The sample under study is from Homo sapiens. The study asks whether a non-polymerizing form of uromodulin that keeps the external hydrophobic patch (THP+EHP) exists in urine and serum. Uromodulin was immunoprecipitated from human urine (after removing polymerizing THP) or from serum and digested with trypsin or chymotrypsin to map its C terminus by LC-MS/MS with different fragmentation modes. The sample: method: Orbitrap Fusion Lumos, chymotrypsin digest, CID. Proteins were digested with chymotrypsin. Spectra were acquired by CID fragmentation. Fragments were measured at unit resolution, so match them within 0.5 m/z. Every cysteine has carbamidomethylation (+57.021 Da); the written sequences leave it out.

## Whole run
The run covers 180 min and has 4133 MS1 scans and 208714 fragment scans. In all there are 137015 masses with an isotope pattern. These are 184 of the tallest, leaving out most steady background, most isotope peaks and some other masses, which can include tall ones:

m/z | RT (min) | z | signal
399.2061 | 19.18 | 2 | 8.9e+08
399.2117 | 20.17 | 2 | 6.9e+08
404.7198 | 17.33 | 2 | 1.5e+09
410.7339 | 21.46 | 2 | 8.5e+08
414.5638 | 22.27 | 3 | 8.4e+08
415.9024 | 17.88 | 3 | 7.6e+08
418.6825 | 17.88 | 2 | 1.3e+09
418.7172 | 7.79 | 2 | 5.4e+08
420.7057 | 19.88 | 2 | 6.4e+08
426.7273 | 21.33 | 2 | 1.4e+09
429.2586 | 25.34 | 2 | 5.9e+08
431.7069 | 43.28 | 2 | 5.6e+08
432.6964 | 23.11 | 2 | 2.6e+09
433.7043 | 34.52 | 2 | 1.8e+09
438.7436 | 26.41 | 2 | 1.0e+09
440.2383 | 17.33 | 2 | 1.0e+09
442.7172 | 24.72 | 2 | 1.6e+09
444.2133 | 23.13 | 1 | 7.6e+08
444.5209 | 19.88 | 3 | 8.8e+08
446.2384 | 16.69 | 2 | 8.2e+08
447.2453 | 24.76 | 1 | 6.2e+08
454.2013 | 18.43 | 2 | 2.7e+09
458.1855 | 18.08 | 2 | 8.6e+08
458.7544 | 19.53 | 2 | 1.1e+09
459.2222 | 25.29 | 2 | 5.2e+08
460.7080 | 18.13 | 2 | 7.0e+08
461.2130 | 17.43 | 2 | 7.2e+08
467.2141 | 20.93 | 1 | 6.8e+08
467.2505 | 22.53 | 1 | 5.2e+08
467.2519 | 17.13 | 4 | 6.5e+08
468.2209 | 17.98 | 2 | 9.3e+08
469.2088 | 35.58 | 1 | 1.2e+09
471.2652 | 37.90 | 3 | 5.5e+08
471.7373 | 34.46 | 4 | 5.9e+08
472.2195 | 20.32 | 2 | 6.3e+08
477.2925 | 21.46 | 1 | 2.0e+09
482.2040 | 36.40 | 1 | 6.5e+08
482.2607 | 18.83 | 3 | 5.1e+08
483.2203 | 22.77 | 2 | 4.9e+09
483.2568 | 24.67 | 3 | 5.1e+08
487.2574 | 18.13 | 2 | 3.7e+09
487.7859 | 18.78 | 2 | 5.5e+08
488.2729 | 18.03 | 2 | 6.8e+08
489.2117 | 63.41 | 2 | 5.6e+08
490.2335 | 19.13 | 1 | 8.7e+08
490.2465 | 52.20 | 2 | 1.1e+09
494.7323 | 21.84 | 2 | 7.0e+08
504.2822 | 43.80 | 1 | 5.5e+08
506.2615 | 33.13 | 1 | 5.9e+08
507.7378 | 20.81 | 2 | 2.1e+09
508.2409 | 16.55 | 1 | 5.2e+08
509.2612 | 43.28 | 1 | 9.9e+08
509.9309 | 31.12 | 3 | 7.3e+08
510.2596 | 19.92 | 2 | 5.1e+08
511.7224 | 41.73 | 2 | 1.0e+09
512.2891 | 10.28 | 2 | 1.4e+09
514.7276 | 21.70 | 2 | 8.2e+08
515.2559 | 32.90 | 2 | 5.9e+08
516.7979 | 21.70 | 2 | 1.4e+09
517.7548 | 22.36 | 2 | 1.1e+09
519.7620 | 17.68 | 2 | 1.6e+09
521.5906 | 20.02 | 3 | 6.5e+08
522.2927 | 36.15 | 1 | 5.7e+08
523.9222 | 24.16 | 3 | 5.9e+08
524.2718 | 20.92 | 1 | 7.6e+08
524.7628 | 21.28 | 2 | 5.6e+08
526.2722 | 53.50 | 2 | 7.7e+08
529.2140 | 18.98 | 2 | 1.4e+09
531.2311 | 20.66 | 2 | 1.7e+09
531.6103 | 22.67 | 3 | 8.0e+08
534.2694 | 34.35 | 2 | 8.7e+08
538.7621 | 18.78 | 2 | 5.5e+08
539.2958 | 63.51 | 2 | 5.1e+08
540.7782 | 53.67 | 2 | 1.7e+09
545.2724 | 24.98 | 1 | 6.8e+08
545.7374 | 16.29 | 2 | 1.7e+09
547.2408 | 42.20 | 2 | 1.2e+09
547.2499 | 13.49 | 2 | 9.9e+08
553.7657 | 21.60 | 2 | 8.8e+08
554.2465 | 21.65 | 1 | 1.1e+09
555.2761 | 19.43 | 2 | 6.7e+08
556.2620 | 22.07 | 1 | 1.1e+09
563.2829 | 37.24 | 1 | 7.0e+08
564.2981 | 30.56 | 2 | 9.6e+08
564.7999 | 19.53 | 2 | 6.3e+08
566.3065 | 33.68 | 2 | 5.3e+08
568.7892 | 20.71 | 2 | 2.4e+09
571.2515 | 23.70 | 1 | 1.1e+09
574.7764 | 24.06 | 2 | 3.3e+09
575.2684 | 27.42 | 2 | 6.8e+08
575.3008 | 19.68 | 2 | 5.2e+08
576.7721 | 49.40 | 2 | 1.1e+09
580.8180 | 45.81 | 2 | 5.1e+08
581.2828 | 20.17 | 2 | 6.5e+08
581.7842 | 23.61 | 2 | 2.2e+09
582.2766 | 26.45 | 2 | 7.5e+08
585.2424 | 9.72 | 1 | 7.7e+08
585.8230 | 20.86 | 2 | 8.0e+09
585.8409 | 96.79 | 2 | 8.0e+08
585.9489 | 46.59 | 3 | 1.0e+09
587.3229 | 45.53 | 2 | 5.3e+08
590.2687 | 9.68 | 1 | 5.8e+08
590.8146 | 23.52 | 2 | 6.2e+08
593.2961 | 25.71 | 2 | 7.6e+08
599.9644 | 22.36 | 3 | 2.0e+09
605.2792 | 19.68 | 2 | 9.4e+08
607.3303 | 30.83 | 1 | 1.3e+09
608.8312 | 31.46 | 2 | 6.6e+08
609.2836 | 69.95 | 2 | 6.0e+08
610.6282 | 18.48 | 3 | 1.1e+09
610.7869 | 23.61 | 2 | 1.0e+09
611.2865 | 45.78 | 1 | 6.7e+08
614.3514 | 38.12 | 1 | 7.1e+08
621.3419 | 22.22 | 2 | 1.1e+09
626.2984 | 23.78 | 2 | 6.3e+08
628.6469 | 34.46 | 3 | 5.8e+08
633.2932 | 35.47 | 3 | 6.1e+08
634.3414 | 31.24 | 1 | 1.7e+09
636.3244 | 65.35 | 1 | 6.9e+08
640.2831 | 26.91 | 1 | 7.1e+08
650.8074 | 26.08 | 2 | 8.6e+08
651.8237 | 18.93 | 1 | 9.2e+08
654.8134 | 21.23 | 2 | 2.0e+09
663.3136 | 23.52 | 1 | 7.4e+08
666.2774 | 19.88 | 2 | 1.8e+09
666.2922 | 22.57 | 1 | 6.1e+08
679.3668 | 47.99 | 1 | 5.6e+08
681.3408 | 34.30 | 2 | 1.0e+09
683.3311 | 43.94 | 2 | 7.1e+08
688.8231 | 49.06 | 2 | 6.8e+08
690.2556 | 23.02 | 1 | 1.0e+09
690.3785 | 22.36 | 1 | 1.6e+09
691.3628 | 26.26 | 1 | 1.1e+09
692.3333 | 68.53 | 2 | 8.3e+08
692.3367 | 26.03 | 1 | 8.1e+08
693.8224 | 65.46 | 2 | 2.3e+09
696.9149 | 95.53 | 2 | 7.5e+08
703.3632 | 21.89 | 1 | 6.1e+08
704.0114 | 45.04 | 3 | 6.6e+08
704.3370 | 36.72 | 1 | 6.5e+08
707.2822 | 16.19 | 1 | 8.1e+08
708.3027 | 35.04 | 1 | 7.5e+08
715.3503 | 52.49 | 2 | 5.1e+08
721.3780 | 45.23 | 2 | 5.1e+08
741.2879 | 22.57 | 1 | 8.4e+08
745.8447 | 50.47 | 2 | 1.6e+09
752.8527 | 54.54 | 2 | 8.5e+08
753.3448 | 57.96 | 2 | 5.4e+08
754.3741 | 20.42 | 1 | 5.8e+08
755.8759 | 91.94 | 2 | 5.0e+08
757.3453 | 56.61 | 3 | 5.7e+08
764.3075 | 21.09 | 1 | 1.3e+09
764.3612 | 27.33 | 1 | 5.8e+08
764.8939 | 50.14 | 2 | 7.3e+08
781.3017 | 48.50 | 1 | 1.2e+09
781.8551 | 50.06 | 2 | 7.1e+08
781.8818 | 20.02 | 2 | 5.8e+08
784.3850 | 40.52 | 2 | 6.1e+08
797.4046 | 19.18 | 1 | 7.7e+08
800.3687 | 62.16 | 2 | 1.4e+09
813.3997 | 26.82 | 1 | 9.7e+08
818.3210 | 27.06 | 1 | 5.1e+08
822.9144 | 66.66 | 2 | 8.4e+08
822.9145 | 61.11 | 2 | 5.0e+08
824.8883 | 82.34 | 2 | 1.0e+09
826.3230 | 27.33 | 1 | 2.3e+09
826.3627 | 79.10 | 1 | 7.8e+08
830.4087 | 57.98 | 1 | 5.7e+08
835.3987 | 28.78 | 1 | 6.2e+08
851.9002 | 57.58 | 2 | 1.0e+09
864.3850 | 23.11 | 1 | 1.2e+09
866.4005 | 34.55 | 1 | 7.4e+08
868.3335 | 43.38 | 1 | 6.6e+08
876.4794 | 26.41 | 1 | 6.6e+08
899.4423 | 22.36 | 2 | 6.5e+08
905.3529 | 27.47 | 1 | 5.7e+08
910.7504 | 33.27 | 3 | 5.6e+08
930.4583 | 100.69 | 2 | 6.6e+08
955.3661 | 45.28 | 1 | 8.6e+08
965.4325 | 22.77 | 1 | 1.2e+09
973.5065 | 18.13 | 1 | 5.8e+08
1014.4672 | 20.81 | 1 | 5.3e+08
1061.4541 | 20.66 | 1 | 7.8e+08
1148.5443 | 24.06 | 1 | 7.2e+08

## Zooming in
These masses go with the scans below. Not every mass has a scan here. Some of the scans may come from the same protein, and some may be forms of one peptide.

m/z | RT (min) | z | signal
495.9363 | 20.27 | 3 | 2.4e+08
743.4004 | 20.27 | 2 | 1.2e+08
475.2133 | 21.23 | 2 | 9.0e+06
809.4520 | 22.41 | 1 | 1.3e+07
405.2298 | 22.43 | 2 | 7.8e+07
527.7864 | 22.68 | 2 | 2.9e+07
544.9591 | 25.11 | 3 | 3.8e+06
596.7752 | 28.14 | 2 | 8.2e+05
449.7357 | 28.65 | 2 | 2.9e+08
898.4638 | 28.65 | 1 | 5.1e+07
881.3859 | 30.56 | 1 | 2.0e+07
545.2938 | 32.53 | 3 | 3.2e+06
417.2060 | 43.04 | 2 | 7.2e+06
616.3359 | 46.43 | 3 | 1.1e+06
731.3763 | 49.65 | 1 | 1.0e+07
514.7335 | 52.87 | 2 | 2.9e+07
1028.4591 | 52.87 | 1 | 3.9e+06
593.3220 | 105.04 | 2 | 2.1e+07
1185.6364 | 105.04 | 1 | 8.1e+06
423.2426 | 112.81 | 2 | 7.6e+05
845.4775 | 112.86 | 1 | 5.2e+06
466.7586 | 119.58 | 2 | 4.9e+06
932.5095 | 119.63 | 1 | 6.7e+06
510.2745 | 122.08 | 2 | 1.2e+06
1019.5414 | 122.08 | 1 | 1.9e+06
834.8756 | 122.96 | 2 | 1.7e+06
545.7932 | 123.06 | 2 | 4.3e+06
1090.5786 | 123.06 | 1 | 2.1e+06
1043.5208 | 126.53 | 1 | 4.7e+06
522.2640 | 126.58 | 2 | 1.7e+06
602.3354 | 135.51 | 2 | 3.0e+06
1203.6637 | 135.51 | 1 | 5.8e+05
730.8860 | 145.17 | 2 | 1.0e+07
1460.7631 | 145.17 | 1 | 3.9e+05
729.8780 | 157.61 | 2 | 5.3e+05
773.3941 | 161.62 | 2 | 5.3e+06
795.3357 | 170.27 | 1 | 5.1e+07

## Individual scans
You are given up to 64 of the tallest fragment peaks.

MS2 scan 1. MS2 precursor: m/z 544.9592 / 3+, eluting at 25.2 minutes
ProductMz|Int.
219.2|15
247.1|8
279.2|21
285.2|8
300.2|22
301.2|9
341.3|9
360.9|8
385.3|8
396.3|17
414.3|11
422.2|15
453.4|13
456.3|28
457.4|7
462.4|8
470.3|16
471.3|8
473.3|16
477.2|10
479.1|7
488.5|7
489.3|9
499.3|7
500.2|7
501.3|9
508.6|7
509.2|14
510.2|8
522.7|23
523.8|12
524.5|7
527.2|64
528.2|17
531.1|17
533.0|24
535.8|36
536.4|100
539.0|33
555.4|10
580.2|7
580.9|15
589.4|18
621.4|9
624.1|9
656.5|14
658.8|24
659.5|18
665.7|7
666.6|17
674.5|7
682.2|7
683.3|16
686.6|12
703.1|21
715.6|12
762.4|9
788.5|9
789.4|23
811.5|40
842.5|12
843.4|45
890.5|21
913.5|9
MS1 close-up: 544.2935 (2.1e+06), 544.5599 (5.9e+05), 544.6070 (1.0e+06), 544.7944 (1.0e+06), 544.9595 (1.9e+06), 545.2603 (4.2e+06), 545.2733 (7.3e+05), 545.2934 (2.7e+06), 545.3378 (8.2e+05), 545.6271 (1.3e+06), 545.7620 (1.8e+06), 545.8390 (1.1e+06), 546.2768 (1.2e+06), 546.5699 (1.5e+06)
Labelled peaks: 385.3 y_3 +RPL, 456.3 y_4 +A, 555.4 y_5 +V, 656.5 y_6 +T, 842.5 y_8 +GE, 422.2 y_8 2+, 913.5 y_9 +A, 285.2 b_2 +FH, 621.4 b_5 +QAH, 360.9 b_6 2+ +V, 489.3 b_9 2+ +AGE, 589.4 b_11 2+ +TV, 703.1 b_13 2+ +AR, 539.0 parent-H2O 3+
First choice: FHQAHVAGETVARPL
P(correct): 99%
From: Lysosomal alpha-glucosidase (GAA, P10253)

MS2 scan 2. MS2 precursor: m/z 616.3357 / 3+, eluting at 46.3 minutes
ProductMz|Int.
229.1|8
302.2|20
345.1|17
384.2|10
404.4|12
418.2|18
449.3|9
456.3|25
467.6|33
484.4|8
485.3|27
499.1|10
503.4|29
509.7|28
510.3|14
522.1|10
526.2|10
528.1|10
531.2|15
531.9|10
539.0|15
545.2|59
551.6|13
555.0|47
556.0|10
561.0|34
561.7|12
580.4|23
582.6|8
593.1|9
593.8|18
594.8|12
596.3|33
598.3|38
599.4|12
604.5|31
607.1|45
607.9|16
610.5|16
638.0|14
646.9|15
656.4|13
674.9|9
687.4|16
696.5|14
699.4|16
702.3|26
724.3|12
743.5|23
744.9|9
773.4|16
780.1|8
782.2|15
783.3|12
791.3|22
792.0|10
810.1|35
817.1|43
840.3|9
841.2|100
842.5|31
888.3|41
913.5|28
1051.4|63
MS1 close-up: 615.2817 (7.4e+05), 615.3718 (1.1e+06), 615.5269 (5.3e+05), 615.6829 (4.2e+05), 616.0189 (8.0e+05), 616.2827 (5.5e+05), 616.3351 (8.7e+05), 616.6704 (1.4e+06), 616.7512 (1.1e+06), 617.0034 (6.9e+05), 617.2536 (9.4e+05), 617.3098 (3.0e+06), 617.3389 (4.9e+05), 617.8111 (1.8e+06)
Relative to scan 1, the neutral mass is about 214.13 Da heavier. Shared peaks include scan 1's y_4, y_6, y_8 and y_9. Moved by the same mass, divided by the ion's charge: scan 1's b_2 to 499.1 (b_4 here), b_6 2+ to 467.6 (b_8 2+ here), b_9 2+ to 596.3 (b_11 2+ here), b_11 2+ to 696.5 (b_13 2+ here), b_13 2+ to 810.1 (b_15 2+ here).
Labelled peaks: 229.1 y_2 +PL, 456.3 y_4 +AR, 656.4 y_6 +TV, 842.5 y_8 +GE, 913.5 y_9 +A, 674.9 y_13 2+, 743.5 y_14 2+ +H, 817.1 y_15 2+ +F, 545.2 y_15 3+, 499.1 b_4, 418.2 b_7 2+ +QAH, 467.6 b_8 2+ +V, 503.4 b_9 2+ +A, 531.9 b_10 2+ +G, 596.3 b_11 2+ +E, 646.9 b_12 2+ +T, 696.5 b_13 2+ +V, 810.1 b_15 2+ +AR, 638.0 b_12-H2O 2+
First choice: TLFHQAHVAGETVARPL
P(correct): 99%
From: Lysosomal alpha-glucosidase (GAA, P10253)

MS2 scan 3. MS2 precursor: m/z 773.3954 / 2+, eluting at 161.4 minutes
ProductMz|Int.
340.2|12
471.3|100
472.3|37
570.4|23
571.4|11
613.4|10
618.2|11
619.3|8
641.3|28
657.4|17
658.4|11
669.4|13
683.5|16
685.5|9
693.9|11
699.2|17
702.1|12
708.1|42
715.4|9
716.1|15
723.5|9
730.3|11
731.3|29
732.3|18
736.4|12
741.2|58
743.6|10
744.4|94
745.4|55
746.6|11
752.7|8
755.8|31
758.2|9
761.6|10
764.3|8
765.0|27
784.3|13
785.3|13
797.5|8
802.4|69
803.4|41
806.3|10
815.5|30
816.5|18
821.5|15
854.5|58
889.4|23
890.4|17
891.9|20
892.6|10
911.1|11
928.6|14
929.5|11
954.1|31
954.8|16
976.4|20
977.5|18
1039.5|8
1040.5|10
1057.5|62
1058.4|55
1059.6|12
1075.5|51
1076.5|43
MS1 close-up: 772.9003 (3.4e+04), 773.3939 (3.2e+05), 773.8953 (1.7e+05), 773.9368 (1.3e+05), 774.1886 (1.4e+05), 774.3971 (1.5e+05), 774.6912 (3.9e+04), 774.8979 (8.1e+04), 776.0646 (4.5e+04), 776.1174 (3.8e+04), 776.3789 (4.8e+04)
Labelled peaks: 471.3 y_4, 570.4 y_5 +V, 657.4 y_6 +S, 744.4 y_7 +S, 815.5 y_8 +A, 928.6 y_9 +L, 618.2 b_5, 731.3 b_6 +L, 802.4 b_7 +A, 889.4 b_8 +S, 976.4 b_9 +S, 1075.5 b_10 +V, 1039.5 y_10-NH3, 784.3 b_7-H2O, 785.3 b_7-NH3, 1057.5 b_10-H2O, 764.3 parent-H2O 2+, 472.3 y_4 iso1, 571.4 y_5 iso1, 732.3 b_6 iso1, 745.4 y_7 iso1, 803.4 b_7 iso1, 816.5 y_8 iso1, 929.5 y_9 iso1, 1076.5 b_10 iso1
First choice: SSWEQLASSVPEIL
P(correct): 90%
From: Lysosomal alpha-glucosidase (GAA, P10253)

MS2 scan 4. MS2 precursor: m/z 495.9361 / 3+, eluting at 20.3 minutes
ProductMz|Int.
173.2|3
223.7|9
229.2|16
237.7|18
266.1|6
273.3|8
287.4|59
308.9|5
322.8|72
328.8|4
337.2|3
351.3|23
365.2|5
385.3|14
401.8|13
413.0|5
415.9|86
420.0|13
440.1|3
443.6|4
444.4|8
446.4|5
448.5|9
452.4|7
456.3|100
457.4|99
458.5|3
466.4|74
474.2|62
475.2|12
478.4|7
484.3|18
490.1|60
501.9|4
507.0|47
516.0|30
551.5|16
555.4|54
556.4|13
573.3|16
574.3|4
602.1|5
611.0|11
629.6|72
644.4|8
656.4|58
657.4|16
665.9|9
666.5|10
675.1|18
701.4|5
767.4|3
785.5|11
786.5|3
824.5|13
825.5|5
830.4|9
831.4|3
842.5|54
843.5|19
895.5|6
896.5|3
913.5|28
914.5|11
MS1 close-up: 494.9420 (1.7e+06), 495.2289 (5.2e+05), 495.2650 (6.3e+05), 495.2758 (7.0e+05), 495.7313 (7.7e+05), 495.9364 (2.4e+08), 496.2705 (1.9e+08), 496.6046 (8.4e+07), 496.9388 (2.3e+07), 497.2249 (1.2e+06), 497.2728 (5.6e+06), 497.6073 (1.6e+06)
Compared with scan 1, this peptide measures about 147.07 Da lighter. Shared peaks include scan 1's y_3, y_4, y_5, y_6, y_8 and y_9. Moved by the same mass, divided by the ion's charge: scan 1's b_5 to 474.2 (b_4 here), b_6 2+ to 287.4 (b_5 2+ here), b_9 2+ to 415.9 (b_8 2+ here), b_11 2+ to 516.0 (b_10 2+ here), b_13 2+ to 629.6 (b_12 2+ here).
Labelled peaks: 229.2 y_2 +PL, 385.3 y_3 +R, 456.3 y_4 +A, 555.4 y_5 +V, 656.4 y_6 +T, 328.8 y_6 2+, 785.5 y_7 +E, 842.5 y_8 +G, 913.5 y_9 +A, 507.0 y_10 2+ +V, 611.0 y_12 2+ +AH, 675.1 y_13 2+ +Q, 266.1 b_2 +HQ, 337.2 b_3 +A, 474.2 b_4 +H, 237.7 b_4 2+, 573.3 b_5 +V, 287.4 b_5 2+, 644.4 b_6 +A, 322.8 b_6 2+, 701.4 b_7 +G, 351.3 b_7 2+, 830.4 b_8 +E, 415.9 b_8 2+, 466.4 b_9 2+ +T, 516.0 b_10 2+ +V, 551.5 b_11 2+ +A, 629.6 b_12 2+ +R, 420.0 b_12 3+, 767.4 y_7-H2O, 824.5 y_8-H2O, 895.5 y_9-H2O, 448.5 y_9-H2O 2+, 665.9 y_13-H2O 2+, 490.1 parent-H2O 3+, 475.2 b_4 iso1, 556.4 y_5 iso1, 574.3 b_5 iso1, 657.4 y_6 iso1, 786.5 y_7 iso1, 831.4 b_8 iso1, 843.5 y_8 iso1, 914.5 y_9 iso1
First choice: HQAHVAGETVARPL
P(correct): 99%
From: Lysosomal alpha-glucosidase (GAA, P10253)

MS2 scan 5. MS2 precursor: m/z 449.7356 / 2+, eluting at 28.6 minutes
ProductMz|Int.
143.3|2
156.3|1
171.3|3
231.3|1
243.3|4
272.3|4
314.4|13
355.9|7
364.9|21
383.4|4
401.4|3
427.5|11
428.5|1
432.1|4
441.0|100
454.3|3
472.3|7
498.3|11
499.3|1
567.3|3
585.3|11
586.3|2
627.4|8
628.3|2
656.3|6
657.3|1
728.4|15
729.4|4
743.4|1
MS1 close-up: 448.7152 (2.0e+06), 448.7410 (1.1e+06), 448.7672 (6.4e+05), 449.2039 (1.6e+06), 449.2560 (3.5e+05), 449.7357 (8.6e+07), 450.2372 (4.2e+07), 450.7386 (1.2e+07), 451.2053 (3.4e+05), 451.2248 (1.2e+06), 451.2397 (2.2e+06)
Labelled peaks: 156.3 y_1 +H, 243.3 y_2 +S, 427.5 y_4 +IA, 498.3 y_5 +A, 627.4 y_6 +E, 728.4 y_7 +T, 364.9 y_7 2+, 171.3 b_2 +GL, 272.3 b_3 +T, 401.4 b_4 +E, 472.3 b_5 +A, 585.3 b_6 +I, 656.3 b_7 +A, 355.9 y_7-H2O 2+, 383.4 b_4-H2O, 454.3 b_5-H2O, 567.3 b_6-H2O, 143.3 a_2, 314.4 y_3 or y_6 2+, 441.0 parent-H2O 2+, 428.5 y_4 iso1, 499.3 y_5 iso1, 586.3 b_6 iso1, 628.3 y_6 iso1, 657.3 b_7 iso1, 729.4 y_7 iso1
First choice: GLTEAIASH
P(correct): 99%
From: Lysosomal alpha-glucosidase (GAA, P10253)

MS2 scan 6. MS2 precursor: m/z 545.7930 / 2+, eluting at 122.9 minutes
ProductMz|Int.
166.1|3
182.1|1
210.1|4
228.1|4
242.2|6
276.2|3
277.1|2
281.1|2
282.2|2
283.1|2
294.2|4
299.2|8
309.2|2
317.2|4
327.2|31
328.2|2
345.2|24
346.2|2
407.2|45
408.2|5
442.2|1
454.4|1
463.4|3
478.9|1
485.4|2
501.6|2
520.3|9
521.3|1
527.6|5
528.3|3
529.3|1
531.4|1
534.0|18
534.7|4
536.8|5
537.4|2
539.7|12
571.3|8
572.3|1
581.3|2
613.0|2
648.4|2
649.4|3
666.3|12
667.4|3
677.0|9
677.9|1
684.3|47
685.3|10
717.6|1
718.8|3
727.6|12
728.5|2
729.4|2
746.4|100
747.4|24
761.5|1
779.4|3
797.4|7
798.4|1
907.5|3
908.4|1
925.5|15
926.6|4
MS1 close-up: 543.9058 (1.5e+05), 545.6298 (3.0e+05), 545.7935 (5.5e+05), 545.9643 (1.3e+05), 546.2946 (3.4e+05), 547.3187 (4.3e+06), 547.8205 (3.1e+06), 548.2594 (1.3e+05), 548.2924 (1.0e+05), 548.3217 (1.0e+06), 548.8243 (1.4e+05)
Labelled peaks: 166.1 y_1 +F, 294.2 y_2 +Q, 407.2 y_3 +L, 520.3 y_4 +I, 649.4 y_5 +E, 746.4 y_6 +P, 345.2 b_4, 442.2 b_5 +P, 571.3 b_6 +E, 684.3 b_7 +I, 797.4 b_8 +L, 925.5 b_9 +Q, 276.2 y_2-H2O, 228.1 b_3-H2O, 327.2 b_4-H2O, 666.3 b_7-H2O, 779.4 b_8-H2O, 907.5 b_9-H2O, 317.2 a_4, 536.8 parent-H2O 2+, 408.2 y_3 iso1, 521.3 y_4 iso1, 572.3 b_6 iso1, 667.4 b_7-H2O iso1, 685.3 b_7 iso1, 747.4 y_6 iso1, 798.4 b_8 iso1, 926.6 b_9 iso1
First choice: ASSVPEILQF
P(correct): 99%
From: Lysosomal alpha-glucosidase (GAA, P10253)

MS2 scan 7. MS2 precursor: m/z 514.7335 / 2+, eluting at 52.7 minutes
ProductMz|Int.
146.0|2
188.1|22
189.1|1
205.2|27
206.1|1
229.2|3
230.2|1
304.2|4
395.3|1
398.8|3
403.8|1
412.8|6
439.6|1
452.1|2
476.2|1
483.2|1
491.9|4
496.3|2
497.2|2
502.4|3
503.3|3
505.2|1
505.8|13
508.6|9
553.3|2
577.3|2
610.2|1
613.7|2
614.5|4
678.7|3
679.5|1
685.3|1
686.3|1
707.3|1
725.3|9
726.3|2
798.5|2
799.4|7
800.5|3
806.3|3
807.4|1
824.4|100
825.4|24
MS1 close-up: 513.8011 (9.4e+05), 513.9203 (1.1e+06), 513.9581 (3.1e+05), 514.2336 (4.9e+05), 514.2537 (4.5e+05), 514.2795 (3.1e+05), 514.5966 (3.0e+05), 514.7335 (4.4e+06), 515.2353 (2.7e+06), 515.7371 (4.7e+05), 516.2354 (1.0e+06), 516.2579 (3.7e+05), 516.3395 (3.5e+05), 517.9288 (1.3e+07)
Labelled peaks: 205.2 y_1 +W, 304.2 y_2 +V, 553.3 b_5, 725.3 b_7 +GD, 824.4 b_8 +V, 412.8 b_8 2+, 188.1 y_1-NH3, 806.3 b_8-H2O, 505.8 parent-H2O 2+, 726.3 b_7 iso1, 807.4 b_8-H2O iso1, 825.4 b_8 iso1
First choice: AGHWTGDVW
P(correct): 95%
From: Lysosomal alpha-glucosidase (GAA, P10253)

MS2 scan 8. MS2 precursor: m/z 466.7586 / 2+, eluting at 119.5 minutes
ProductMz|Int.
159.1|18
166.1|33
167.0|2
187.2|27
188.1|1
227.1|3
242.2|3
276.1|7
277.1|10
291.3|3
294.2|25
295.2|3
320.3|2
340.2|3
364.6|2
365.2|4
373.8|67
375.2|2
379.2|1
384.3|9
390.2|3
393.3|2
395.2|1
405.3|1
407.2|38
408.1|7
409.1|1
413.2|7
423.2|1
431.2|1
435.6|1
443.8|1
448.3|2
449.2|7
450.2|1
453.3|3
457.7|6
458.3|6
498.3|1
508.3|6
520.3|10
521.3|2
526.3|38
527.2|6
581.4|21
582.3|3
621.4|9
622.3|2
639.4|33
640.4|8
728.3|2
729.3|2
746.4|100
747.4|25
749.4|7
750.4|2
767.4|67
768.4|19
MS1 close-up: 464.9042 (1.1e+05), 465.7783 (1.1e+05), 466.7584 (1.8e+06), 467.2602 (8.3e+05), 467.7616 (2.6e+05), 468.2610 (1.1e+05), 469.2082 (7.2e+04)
Compared with scan 6, this peptide measures about 158.07 Da lighter. The peaks in common include that scan's y_1, y_2, y_3, y_4 and y_6. Shifted by that mass: scan 6's b_4 to 187.2 (b_2 here), b_6 to 413.2 (b_4 here), b_7 to 526.3 (b_5 here), b_8 to 639.4 (b_6 here), b_9 to 767.4 (b_7 here).
Labelled peaks: 166.1 y_1 +F, 294.2 y_2 +Q, 407.2 y_3 +L, 520.3 y_4 +I, 746.4 y_6 +PE, 187.2 b_2 +SV, 413.2 b_4 +PE, 526.3 b_5 +I, 639.4 b_6 +L, 767.4 b_7 +Q, 276.1 y_2-H2O, 277.1 y_2-NH3, 390.2 y_3-NH3, 508.3 b_5-H2O, 621.4 b_6-H2O, 749.4 b_7-H2O, 159.1 a_2, 457.7 parent-H2O 2+, 408.1 y_3 iso1, 521.3 y_4 iso1, 527.2 b_5 iso1, 622.3 b_6-H2O iso1, 640.4 b_6 iso1, 747.4 y_6 iso1, 768.4 b_7 iso1
First choice: SVPEILQF
P(correct): 99%
From: Lysosomal alpha-glucosidase (GAA, P10253)

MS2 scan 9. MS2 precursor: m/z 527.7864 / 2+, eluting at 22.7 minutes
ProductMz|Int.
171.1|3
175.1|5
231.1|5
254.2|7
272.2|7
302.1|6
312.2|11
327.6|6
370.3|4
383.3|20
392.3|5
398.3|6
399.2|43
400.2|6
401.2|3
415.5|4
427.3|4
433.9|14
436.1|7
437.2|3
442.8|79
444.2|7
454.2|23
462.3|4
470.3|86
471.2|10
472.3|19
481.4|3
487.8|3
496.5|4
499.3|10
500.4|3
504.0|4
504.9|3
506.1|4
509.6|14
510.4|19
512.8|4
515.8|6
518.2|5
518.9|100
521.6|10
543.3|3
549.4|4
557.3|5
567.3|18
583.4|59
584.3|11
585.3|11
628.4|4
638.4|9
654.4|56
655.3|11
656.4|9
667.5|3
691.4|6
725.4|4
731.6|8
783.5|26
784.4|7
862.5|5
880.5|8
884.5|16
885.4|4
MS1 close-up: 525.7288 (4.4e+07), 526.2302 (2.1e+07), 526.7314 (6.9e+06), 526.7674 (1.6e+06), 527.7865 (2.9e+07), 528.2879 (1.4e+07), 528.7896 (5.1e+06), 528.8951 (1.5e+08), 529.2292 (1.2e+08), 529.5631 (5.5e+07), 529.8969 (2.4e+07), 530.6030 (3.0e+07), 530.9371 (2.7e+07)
Compared with scan 5, this peptide measures about 156.10 Da heavier. The peaks in common include scan 5's b_2, b_3, b_4, b_5, b_6 and b_7. Shifted by that mass: that scan's y_1 to 312.2 (y_2 here), y_2 to 399.2 (y_3 here), y_4 to 583.4 (y_5 here), y_5 to 654.4 (y_6 here), y_6 to 783.5 (y_7 here).
Labelled peaks: 175.1 y_1 +R, 312.2 y_2 +H, 399.2 y_3 +S, 470.3 y_4 +A, 583.4 y_5 +I, 654.4 y_6 +A, 783.5 y_7 +E, 392.3 y_7 2+, 884.5 y_8 +T, 442.8 y_8 2+, 499.3 y_9 2+ +L, 171.1 b_2 +GL, 272.2 b_3 +T, 401.2 b_4 +E, 472.3 b_5 +A, 585.3 b_6 +I, 656.4 b_7 +A, 880.5 b_9 +SH, 433.9 y_8-H2O 2+, 254.2 b_3-H2O, 383.3 b_4-H2O, 454.2 b_5-H2O, 567.3 b_6-H2O, 638.4 b_7-H2O, 725.4 b_8-H2O, 862.5 b_9-H2O, 444.2 a_5, 557.3 a_6, 628.4 a_7, 518.9 parent-H2O 2+, 400.2 y_3 iso1, 471.2 y_4 iso1, 584.3 y_5 iso1, 655.3 y_6 iso1, 784.4 y_7 iso1, 885.4 y_8 iso1
First choice: GLTEAIASHR
P(correct): 99%
From: Lysosomal alpha-glucosidase (GAA, P10253)

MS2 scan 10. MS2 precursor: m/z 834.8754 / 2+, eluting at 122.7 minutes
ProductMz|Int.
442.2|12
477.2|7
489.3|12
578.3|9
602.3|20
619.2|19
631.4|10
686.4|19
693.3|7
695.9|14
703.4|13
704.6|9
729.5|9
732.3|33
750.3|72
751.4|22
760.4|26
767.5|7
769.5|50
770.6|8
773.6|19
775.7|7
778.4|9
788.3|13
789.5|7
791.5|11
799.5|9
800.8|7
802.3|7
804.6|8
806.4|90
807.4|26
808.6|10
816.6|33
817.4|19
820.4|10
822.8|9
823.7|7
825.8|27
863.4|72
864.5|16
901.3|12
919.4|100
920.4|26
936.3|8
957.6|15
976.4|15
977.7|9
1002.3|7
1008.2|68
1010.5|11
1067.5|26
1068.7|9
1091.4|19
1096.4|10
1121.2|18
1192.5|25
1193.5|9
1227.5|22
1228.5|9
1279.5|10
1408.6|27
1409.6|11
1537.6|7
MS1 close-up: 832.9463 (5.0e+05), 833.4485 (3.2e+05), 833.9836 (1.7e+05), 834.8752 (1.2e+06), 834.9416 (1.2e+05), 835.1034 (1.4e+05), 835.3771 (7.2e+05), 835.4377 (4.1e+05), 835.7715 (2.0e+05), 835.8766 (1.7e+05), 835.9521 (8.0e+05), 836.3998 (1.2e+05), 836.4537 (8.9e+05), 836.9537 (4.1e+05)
Labelled peaks: 477.2 y_4, 578.3 y_5 +T, 693.3 y_6 +N[+0.9840], 750.3 y_7 +G, 863.4 y_8 +L, 1010.5 y_9 +F, 1067.5 y_10 +G, 1227.5 y_11 +C, 442.2 b_5, 602.3 b_6 +C, 806.4 b_8 +GF, 919.4 b_9 +L, 976.4 b_10 +G, 1091.4 b_11 +N[+0.9840], 1192.5 b_12 +T, 1279.5 b_13 +S, 1408.6 b_14 +E, 1537.6 b_15 +E, 732.3 y_7-H2O, 788.3 b_8-H2O, 901.3 b_9-H2O, 778.4 a_8, 825.8 parent-H2O 2+, 751.4 y_7 iso1, 789.5 b_8-H2O iso1, 807.4 b_8 iso1, 864.5 y_8 iso1, 920.4 b_9 iso1, 1068.7 y_10 iso1, 1193.5 b_12 iso1, 1228.5 y_11 iso1, 1409.6 b_14 iso1
First choice: VGADVCGFLGN[+0.9840]TSEEL
P(correct): 99%
From: Lysosomal alpha-glucosidase (GAA, P10253)

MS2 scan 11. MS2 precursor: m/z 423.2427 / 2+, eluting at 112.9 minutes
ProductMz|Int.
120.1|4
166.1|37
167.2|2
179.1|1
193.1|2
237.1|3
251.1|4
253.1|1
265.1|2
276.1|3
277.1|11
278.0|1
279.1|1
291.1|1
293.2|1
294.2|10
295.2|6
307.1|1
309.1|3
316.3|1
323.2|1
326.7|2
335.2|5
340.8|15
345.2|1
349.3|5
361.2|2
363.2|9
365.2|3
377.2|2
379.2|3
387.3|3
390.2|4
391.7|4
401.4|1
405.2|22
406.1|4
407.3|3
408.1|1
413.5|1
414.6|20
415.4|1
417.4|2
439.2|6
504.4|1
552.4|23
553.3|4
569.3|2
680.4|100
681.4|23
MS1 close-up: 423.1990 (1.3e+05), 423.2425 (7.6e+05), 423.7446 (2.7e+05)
Compared with scan 8, the neutral mass is about 87.03 Da lighter. The peaks in common include scan 8's y_1, y_2 and y_3. Moved by the same mass: that scan's b_5 to 439.2 (b_4 here), b_6 to 552.4 (b_5 here), b_7 to 680.4 (b_6 here).
Labelled peaks: 166.1 y_1 +F, 294.2 y_2 +Q, 407.3 y_3 +L, 439.2 b_4, 552.4 b_5 +L, 680.4 b_6 +Q, 276.1 y_2-H2O, 277.1 y_2-NH3, 390.2 y_3-NH3, 309.1 b_3-NH3, 120.1 F immonium, 408.1 y_3 iso1, 553.3 b_5 iso1, 681.4 b_6 iso1
First choice: VPEILQF
P(correct): 98%
From: Lysosomal alpha-glucosidase (GAA, P10253)

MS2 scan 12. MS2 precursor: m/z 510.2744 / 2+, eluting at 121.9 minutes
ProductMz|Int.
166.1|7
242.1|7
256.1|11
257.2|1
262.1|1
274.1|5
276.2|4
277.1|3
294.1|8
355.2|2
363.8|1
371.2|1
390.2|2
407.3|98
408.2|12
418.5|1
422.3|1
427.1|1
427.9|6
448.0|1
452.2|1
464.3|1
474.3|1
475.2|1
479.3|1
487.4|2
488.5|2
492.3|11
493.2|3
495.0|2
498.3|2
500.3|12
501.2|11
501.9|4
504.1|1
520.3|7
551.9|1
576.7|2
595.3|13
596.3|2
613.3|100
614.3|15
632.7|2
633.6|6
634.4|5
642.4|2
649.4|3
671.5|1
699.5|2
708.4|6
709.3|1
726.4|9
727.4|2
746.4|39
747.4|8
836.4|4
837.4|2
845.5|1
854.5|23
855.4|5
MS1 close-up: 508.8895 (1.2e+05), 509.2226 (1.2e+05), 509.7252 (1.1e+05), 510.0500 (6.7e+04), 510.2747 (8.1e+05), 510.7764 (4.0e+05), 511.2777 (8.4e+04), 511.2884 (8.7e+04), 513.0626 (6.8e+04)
Against scan 6, the neutral mass is about 71.04 Da lighter. Shared peaks include that scan's y_1, y_2, y_3, y_4, y_5 and y_6. Shifted by that mass: scan 6's b_4 to 274.1 (b_3 here), b_6 to 500.3 (b_5 here), b_7 to 613.3 (b_6 here), b_8 to 726.4 (b_7 here), b_9 to 854.5 (b_8 here).
Labelled peaks: 166.1 y_1 +F, 294.1 y_2 +Q, 407.3 y_3 +L, 520.3 y_4 +I, 649.4 y_5 +E, 746.4 y_6 +P, 274.1 b_3 +SSV, 500.3 b_5 +PE, 613.3 b_6 +I, 726.4 b_7 +L, 854.5 b_8 +Q, 276.2 y_2-H2O, 256.1 b_3-H2O, 595.3 b_6-H2O, 708.4 b_7-H2O, 836.4 b_8-H2O, 408.2 y_3 iso1, 596.3 b_6-H2O iso1, 614.3 b_6 iso1, 709.3 b_7-H2O iso1, 727.4 b_7 iso1, 747.4 y_6 iso1, 855.4 b_8 iso1
First choice: SSVPEILQF
P(correct): 99%
From: Lysosomal alpha-glucosidase (GAA, P10253)

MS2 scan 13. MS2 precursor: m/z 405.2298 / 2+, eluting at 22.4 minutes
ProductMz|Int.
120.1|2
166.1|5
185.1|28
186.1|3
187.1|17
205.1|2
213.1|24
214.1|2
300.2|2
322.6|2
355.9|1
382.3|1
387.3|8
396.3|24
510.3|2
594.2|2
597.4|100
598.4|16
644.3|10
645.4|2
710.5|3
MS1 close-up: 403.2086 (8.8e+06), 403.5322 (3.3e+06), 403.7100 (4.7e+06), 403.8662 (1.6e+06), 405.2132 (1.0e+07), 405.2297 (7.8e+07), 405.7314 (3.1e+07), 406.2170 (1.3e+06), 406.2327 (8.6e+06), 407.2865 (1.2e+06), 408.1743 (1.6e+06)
Labelled peaks: 166.1 y_1 +F, 597.4 y_5, 710.5 y_6 +I, 213.1 b_2 +VI, 300.2 b_3 +S, 644.3 b_6 +RST, 185.1 a_2, 396.3 parent-H2O 2+, 120.1 F immonium, 598.4 y_5 iso1, 645.4 b_6 iso1
First choice: VISRSTF
P(correct): 98%
From: Lysosomal alpha-glucosidase (GAA, P10253)

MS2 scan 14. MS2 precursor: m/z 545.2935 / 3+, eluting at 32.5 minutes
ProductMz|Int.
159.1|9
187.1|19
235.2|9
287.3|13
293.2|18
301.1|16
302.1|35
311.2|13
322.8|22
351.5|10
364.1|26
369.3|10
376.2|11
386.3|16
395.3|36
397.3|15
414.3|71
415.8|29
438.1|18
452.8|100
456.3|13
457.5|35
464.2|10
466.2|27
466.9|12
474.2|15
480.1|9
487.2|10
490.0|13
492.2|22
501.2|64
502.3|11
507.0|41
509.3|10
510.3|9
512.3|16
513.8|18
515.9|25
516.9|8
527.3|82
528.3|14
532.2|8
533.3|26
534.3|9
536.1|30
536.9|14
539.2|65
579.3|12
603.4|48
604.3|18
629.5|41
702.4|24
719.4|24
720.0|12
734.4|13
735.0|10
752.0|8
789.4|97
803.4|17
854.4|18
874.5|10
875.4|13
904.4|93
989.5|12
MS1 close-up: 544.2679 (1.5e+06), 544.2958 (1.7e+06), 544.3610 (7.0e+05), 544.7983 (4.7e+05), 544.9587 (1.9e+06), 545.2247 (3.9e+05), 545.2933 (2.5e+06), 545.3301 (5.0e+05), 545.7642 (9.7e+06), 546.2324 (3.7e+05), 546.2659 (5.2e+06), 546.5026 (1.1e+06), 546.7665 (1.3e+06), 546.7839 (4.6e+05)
Labelled peaks: 376.2 y_3 +PLF, 532.2 y_4 +R, 603.4 y_5 +A, 302.1 y_5 2+, 702.4 y_6 +V, 803.4 y_7 +T, 466.9 y_8 2+ +E, 989.5 y_9 +G, 474.2 b_4, 287.3 b_5 2+ +V, 322.8 b_6 2+ +A, 351.5 b_7 2+ +G, 415.8 b_8 2+ +E, 466.2 b_9 2+ +T, 515.9 b_10 2+ +V, 629.5 b_12 2+ +AR, 734.4 b_14 2+ +PL, 456.3 b_4-H2O, 507.0 b_10-H2O 2+, 539.2 parent-H2O 3+, 604.3 y_5 iso1
First choice: HQAHVAGETVARPLF as its M+1 isotope
P(correct): 99%
From: Lysosomal alpha-glucosidase (GAA, P10253)

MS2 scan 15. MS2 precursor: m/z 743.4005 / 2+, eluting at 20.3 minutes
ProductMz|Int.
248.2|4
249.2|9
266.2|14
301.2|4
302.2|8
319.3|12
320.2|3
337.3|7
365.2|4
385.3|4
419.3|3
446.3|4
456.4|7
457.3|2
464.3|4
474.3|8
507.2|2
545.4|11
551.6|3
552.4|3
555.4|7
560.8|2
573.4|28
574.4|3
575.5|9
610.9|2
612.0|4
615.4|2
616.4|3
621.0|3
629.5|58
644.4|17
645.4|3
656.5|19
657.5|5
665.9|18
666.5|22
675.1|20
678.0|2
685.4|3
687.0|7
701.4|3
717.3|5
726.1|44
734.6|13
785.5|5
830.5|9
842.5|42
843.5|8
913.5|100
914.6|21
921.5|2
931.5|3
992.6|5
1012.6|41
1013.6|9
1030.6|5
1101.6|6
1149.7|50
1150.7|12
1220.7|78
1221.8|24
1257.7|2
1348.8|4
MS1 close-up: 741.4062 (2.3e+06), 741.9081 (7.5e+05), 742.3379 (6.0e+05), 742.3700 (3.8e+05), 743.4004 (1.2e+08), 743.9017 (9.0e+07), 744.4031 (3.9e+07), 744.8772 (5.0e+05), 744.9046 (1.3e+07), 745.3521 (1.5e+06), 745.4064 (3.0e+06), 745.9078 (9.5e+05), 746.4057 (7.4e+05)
Same neutral mass as scan 4, in a different charge state and at about the same time. Shared peaks include scan 4's y_3, y_5, y_6, y_7, y_8, y_9, y_12 2+ and y_13 2+.
Labelled peaks: 385.3 y_3 +RPL, 555.4 y_5 +VA, 656.5 y_6 +T, 785.5 y_7 +E, 842.5 y_8 +G, 913.5 y_9 +A, 1012.6 y_10 +V, 1149.7 y_11 +H, 575.5 y_11 2+, 1220.7 y_12 +A, 610.9 y_12 2+, 1348.8 y_13 +Q, 675.1 y_13 2+, 266.2 b_2 +HQ, 337.3 b_3 +A, 474.3 b_4 +H, 573.4 b_5 +V, 644.4 b_6 +A, 701.4 b_7 +G, 830.5 b_8 +E, 931.5 b_9 +T, 1030.6 b_10 +V, 1101.6 b_11 +A, 1257.7 b_12 +R, 629.5 b_12 2+, 665.9 y_13-H2O 2+, 248.2 b_2-H2O, 249.2 b_2-NH3, 319.3 b_3-H2O, 446.3 a_4, 545.4 a_5, 616.4 a_6, 734.6 parent-H2O 2+, 574.4 b_5 iso1, 645.4 b_6 iso1, 657.5 y_6 iso1, 843.5 y_8 iso1, 914.6 y_9 iso1, 1013.6 y_10 iso1, 1150.7 y_11 iso1, 1221.8 y_12 iso1
First choice: HQAHVAGETVARPL
P(correct): 99%
From: Lysosomal alpha-glucosidase (GAA, P10253)

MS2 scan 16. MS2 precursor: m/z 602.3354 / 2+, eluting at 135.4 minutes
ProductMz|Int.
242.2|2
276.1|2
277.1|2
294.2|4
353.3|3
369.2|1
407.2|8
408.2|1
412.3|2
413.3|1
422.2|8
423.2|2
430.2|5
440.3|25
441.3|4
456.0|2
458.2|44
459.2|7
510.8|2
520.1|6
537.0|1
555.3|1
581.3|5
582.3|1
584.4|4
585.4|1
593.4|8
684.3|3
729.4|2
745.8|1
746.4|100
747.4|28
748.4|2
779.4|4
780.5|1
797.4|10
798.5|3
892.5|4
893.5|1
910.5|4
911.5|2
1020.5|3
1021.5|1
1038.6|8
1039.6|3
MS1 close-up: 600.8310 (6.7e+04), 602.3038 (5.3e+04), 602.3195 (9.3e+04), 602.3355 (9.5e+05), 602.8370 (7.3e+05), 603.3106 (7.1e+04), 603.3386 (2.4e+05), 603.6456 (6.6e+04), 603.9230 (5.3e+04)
Against scan 6, this peptide measures about 113.08 Da heavier. Recurring here: scan 6's y_2, y_3 and y_6. Shifted by that mass: that scan's b_4 to 458.2 (b_5 here), b_5 to 555.3 (b_6 here), b_6 to 684.3 (b_7 here), b_7 to 797.4 (b_8 here), b_8 to 910.5 (b_9 here).
Labelled peaks: 294.2 y_2 +QF, 407.2 y_3 +L, 746.4 y_6 +PEI, 458.2 b_5, 555.3 b_6 +P, 684.3 b_7 +E, 797.4 b_8 +I, 910.5 b_9 +L, 1038.6 b_10 +Q, 440.3 b_5-H2O, 779.4 b_8-H2O, 892.5 b_9-H2O, 1020.5 b_10-H2O, 430.2 a_5, 593.4 parent-H2O 2+, 408.2 y_3 iso1, 441.3 b_5-H2O iso1, 459.2 b_5 iso1, 747.4 y_6 iso1, 780.5 b_8-H2O iso1, 798.5 b_8 iso1, 893.5 b_9-H2O iso1, 911.5 b_9 iso1, 1039.6 b_10 iso1
First choice: LASSVPEILQF
P(correct): 99%
From: Lysosomal alpha-glucosidase (GAA, P10253)

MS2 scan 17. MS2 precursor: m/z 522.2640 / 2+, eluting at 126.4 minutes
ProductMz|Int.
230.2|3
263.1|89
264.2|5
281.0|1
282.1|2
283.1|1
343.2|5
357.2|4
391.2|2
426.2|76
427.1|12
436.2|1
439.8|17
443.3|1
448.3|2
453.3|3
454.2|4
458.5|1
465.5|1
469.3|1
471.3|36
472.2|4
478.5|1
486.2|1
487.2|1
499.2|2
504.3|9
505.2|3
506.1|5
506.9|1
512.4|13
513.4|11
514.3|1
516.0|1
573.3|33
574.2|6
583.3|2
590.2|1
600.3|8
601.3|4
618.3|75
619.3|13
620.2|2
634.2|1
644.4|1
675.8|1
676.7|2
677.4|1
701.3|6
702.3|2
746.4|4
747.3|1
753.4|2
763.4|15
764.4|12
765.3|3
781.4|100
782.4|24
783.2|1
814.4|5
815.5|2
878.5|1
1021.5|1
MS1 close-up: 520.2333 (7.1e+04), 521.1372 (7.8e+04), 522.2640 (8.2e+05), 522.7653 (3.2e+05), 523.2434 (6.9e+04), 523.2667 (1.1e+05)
Labelled peaks: 263.1 y_2 +PF, 426.2 y_3 +Y, 573.3 y_4 +F, 701.3 y_6 +GA, 814.4 y_7 +L, 230.2 b_2 +TQ, 343.2 b_3 +L, 471.3 b_5 +GA, 618.3 b_6 +F, 781.4 b_7 +Y, 453.3 b_5-H2O, 454.2 b_5-NH3, 600.3 b_6-H2O, 763.4 b_7-H2O, 753.4 a_7, 427.1 y_3 iso1, 472.2 b_5 iso1, 574.2 y_4 iso1, 619.3 b_6 iso1, 702.3 y_6 iso1, 782.4 b_7 iso1, 815.5 y_7 iso1
First choice: TQLGAFYPF
P(correct): 99%
From: Lysosomal alpha-glucosidase (GAA, P10253)

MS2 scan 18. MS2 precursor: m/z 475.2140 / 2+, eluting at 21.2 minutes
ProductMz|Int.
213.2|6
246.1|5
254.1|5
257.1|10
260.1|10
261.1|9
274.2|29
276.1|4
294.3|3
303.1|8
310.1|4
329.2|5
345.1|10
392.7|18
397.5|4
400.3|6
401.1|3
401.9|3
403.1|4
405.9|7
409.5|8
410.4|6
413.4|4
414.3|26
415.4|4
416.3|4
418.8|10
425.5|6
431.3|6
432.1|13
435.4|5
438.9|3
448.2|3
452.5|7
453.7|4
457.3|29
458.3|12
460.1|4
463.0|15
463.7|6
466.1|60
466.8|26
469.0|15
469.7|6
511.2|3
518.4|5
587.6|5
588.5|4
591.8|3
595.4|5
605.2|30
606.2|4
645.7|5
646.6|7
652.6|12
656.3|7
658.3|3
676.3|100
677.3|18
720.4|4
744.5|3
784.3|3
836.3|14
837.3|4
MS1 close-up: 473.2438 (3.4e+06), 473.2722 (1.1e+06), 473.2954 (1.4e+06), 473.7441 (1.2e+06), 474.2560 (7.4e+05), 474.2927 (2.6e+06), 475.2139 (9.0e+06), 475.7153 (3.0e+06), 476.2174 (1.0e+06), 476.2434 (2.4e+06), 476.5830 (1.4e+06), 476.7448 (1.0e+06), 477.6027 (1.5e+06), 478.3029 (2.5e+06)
Labelled peaks: 431.3 y_3 +HQF, 605.2 y_5 +SS, 676.3 y_6 +A, 836.3 y_7 +C, 418.8 y_7 2+, 274.2 b_2 +IC, 345.1 b_3 +A, 432.1 b_4 +S, 656.3 b_6 +SH, 784.3 b_7 +Q, 392.7 b_7 2+, 276.1 y_2-H2O, 658.3 y_6-H2O, 257.1 b_2-NH3, 246.1 a_2, 466.1 parent-H2O 2+, 606.2 y_5 iso1, 677.3 y_6 iso1, 837.3 y_7 iso1
First choice: ICASSHQF
P(correct): 99%
From: Lysosomal alpha-glucosidase (GAA, P10253)

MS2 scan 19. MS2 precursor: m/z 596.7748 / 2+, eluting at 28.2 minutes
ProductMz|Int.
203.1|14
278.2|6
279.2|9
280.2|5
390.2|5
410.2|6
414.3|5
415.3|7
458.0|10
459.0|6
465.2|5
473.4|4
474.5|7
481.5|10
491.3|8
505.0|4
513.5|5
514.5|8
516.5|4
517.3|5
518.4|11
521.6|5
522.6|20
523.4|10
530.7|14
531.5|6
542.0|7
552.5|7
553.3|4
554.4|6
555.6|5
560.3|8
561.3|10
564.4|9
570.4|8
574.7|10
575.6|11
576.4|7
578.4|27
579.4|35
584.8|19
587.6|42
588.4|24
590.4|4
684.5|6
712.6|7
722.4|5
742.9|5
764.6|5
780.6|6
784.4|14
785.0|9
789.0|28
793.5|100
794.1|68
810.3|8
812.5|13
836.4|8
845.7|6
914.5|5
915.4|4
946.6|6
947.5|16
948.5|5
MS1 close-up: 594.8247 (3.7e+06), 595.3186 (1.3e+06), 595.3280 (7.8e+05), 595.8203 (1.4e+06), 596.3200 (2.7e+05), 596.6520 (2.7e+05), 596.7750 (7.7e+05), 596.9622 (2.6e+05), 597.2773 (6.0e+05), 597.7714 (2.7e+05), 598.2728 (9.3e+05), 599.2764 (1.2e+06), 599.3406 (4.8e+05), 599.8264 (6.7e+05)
Labelled peaks: 518.4 y_4, 836.4 y_7 +CAS, 561.3 y_10 2+ +ATI, 517.3 b_5, 414.3 y_3-NH3, 587.6 parent-H2O 2+
First choice: AATICASSHQF
P(correct): 60%
Runners-up: anything else (prob. 40%)
From: Lysosomal alpha-glucosidase (GAA, P10253), if the peptide is right

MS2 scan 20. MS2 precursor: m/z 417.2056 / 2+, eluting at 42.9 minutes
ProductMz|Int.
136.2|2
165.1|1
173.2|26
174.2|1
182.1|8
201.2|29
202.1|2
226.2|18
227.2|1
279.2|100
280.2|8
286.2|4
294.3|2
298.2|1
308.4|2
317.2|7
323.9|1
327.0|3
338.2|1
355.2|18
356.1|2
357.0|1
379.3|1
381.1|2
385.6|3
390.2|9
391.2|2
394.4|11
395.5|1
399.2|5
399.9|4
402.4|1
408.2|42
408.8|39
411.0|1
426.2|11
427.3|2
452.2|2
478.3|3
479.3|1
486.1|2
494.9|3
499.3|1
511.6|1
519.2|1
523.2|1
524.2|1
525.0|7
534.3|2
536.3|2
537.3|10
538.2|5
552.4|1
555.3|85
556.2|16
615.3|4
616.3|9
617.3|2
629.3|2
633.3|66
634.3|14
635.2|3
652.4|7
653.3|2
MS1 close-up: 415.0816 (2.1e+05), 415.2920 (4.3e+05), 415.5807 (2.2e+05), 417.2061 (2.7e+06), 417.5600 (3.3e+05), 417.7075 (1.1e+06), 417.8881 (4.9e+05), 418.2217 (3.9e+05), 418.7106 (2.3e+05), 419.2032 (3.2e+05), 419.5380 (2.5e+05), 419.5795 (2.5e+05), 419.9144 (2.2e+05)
Labelled peaks: 182.1 y_1 +Y, 279.2 y_2 +P, 633.3 y_5 +PQE, 201.2 b_2 +SL, 426.2 b_4 +PQ, 555.3 b_5 +E, 652.4 b_6 +P, 390.2 y_3-H2O, 615.3 y_5-H2O, 616.3 y_5-NH3, 537.3 b_5-H2O, 173.2 a_2, 136.2 Y immonium, 391.2 y_3-H2O iso1, 427.3 b_4 iso1, 556.2 b_5 iso1, 617.3 y_5-NH3 iso1, 634.3 y_5 iso1, 653.3 b_6 iso1
First choice: SLPQEPY
P(correct): 99%
From: Lysosomal alpha-glucosidase (GAA, P10253)

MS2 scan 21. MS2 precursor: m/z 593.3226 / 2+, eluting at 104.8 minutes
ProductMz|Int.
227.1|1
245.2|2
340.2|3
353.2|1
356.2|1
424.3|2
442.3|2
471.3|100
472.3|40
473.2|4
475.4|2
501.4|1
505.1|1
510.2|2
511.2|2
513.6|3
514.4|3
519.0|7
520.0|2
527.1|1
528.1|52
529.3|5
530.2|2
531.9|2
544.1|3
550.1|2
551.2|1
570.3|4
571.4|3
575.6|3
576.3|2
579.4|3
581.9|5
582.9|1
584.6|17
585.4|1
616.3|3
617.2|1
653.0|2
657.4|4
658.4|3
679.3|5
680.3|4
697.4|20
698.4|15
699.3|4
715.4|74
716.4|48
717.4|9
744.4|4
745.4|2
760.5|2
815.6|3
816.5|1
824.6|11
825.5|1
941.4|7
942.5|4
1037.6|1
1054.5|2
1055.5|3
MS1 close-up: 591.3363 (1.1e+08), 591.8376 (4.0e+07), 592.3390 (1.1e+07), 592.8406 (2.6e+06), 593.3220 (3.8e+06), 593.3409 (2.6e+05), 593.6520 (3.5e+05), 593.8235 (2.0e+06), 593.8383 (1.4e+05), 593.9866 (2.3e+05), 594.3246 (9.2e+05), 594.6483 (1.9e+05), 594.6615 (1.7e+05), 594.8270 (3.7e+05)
Compared with scan 3, this peptide measures about 360.15 Da lighter. The peaks in common include scan 3's y_4, y_5, y_6, y_7 and y_8. Moved by the same mass: scan 3's b_7 to 442.3 (b_4 here), b_8 to 529.3 (b_5 here), b_9 to 616.3 (b_6 here), b_10 to 715.4 (b_7 here).
Labelled peaks: 245.2 y_2 +IL, 471.3 y_4 +PE, 570.3 y_5 +V, 657.4 y_6 +S, 744.4 y_7 +S, 815.6 y_8 +A, 442.3 b_4, 529.3 b_5 +S, 616.3 b_6 +S, 715.4 b_7 +V, 941.4 b_9 +PE, 1054.5 b_10 +I, 424.3 b_4-H2O, 697.4 b_7-H2O, 584.6 parent-H2O 2+, 472.3 y_4 iso1, 530.2 b_5 iso1, 617.2 b_6 iso1, 816.5 y_8 iso1, 942.5 b_9 iso1
First choice: EQLASSVPEIL
P(correct): 99%
From: Lysosomal alpha-glucosidase (GAA, P10253)

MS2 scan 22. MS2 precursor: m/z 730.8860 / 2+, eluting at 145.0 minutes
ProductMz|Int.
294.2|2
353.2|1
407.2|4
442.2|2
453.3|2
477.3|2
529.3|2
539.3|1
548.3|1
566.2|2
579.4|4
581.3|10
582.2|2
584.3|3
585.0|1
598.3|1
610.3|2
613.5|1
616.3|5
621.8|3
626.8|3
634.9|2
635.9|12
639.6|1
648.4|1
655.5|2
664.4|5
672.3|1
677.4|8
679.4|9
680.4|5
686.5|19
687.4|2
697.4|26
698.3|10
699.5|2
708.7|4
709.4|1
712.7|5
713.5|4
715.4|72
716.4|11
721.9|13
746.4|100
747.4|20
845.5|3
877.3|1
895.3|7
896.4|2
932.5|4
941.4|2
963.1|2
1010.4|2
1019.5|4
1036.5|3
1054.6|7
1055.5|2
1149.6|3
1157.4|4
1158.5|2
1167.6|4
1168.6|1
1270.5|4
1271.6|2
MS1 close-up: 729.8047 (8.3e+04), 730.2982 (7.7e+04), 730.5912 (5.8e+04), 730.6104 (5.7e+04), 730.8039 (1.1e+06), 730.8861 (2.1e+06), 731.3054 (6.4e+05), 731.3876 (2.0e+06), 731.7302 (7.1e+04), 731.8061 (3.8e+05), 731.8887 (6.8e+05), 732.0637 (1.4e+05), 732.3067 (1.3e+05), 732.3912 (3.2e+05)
Relative to scan 16, this peptide measures about 257.10 Da heavier. Shared peaks include that scan's y_2, y_3 and y_6. Shifted by that mass: scan 16's b_5 to 715.4 (b_7 here), b_7 to 941.4 (b_9 here), b_8 to 1054.6 (b_10 here), b_9 to 1167.6 (b_11 here).
Labelled peaks: 294.2 y_2 +QF, 407.2 y_3 +L, 746.4 y_6 +PEI, 845.5 y_7 +V, 932.5 y_8 +S, 1019.5 y_9 +S, 529.3 b_5, 616.3 b_6 +S, 715.4 b_7 +V, 941.4 b_9 +PE, 1054.6 b_10 +I, 1167.6 b_11 +L, 697.4 b_7-H2O, 1036.5 b_10-H2O, 1149.6 b_11-H2O, 721.9 parent-H2O 2+, 716.4 b_7 iso1, 747.4 y_6 iso1, 1055.5 b_10 iso1, 1168.6 b_11 iso1
First choice: EQLASSVPEILQF
P(correct): 99%
From: Lysosomal alpha-glucosidase (GAA, P10253)

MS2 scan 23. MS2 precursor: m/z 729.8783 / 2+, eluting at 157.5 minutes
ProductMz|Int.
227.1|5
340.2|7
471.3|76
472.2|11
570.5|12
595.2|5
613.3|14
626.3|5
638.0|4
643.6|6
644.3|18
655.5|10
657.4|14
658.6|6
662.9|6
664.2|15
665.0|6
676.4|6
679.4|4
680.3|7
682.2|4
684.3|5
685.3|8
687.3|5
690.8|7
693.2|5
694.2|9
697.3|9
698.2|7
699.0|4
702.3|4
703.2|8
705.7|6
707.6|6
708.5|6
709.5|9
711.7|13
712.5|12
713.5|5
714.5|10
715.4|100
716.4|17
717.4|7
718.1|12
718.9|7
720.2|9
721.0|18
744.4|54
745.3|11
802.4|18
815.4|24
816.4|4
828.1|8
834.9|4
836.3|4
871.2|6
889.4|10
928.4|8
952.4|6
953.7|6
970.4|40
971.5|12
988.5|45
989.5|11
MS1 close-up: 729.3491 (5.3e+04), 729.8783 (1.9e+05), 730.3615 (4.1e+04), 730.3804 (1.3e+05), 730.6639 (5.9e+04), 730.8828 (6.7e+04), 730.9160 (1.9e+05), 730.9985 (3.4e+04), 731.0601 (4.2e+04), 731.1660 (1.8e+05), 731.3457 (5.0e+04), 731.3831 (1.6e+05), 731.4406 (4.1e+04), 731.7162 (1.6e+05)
Compared with scan 3, this peptide measures about 87.03 Da lighter. Shared peaks include scan 3's y_4, y_5, y_6, y_7 and y_8. Shifted by that mass: scan 3's b_6 to 644.3 (b_5 here), b_7 to 715.4 (b_6 here), b_8 to 802.4 (b_7 here), b_9 to 889.4 (b_8 here), b_10 to 988.5 (b_9 here).
Labelled peaks: 471.3 y_4, 570.5 y_5 +V, 657.4 y_6 +S, 744.4 y_7 +S, 815.4 y_8 +A, 644.3 b_5, 715.4 b_6 +A, 802.4 b_7 +S, 889.4 b_8 +S, 988.5 b_9 +V, 626.3 b_5-H2O, 697.3 b_6-H2O, 970.4 b_9-H2O, 721.0 parent-H2O 2+, 472.2 y_4 iso1, 716.4 b_6 iso1, 745.3 y_7 iso1, 816.4 y_8 iso1, 989.5 b_9 iso1
First choice: SWEQLASSVPEIL
P(correct): 99%
From: Lysosomal alpha-glucosidase (GAA, P10253)

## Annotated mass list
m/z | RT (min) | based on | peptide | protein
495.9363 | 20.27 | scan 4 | HQAHVAGETVARPL | GAA
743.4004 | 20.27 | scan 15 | HQAHVAGETVARPL | GAA
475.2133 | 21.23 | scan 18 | ICASSHQF | GAA
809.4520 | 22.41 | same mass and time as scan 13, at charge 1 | VISRSTF | GAA
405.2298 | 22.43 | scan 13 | VISRSTF | GAA
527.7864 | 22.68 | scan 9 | GLTEAIASHR | GAA
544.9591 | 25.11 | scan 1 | FHQAHVAGETVARPL | GAA
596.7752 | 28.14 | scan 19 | AATICASSHQF (uncertain) | GAA, if the peptide is right
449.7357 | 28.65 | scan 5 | GLTEAIASH | GAA
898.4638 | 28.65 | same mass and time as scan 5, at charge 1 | GLTEAIASH | GAA
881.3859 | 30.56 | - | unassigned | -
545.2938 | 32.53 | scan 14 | HQAHVAGETVARPLF as its M+1 isotope | GAA
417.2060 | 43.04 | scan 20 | SLPQEPY | GAA
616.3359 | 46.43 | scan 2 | TLFHQAHVAGETVARPL | GAA
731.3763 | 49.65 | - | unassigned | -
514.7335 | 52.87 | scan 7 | AGHWTGDVW | GAA
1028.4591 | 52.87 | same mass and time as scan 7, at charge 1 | AGHWTGDVW | GAA
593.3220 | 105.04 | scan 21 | EQLASSVPEIL | GAA
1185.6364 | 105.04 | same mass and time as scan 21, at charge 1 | EQLASSVPEIL | GAA
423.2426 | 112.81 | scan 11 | VPEILQF | GAA
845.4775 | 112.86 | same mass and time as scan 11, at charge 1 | VPEILQF | GAA
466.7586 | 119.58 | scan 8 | SVPEILQF | GAA
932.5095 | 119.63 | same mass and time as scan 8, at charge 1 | SVPEILQF | GAA
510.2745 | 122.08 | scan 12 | SSVPEILQF | GAA
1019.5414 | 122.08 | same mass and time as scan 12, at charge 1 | SSVPEILQF | GAA
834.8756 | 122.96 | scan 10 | VGADVCGFLGN[+0.9840]TSEEL | GAA
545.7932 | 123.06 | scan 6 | ASSVPEILQF | GAA
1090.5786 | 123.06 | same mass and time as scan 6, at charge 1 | ASSVPEILQF | GAA
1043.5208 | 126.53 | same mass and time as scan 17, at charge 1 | TQLGAFYPF | GAA
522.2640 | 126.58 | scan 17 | TQLGAFYPF | GAA
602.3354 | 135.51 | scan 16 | LASSVPEILQF | GAA
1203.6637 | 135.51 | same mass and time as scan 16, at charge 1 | LASSVPEILQF | GAA
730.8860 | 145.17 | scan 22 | EQLASSVPEILQF | GAA
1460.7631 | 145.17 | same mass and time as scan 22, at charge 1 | EQLASSVPEILQF | GAA
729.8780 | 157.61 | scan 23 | SWEQLASSVPEIL | GAA
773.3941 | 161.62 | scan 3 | SSWEQLASSVPEIL | GAA
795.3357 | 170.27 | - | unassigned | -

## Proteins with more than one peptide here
- Scans 1, 2, 3, 4, 5, 6, 7, 8, 9, 10, 11, 12, 13, 14, 15, 16, 17, 18, 20, 21, 22 and 23: 21 peptides of Lysosomal alpha-glucosidase (GAA, P10253). These scans cover residues 557-564, 576-585, 597-603, 610-634, 642-657, 662-670, 679-685 and 711-728 of its 952 residues. Scan 19 may belong here too.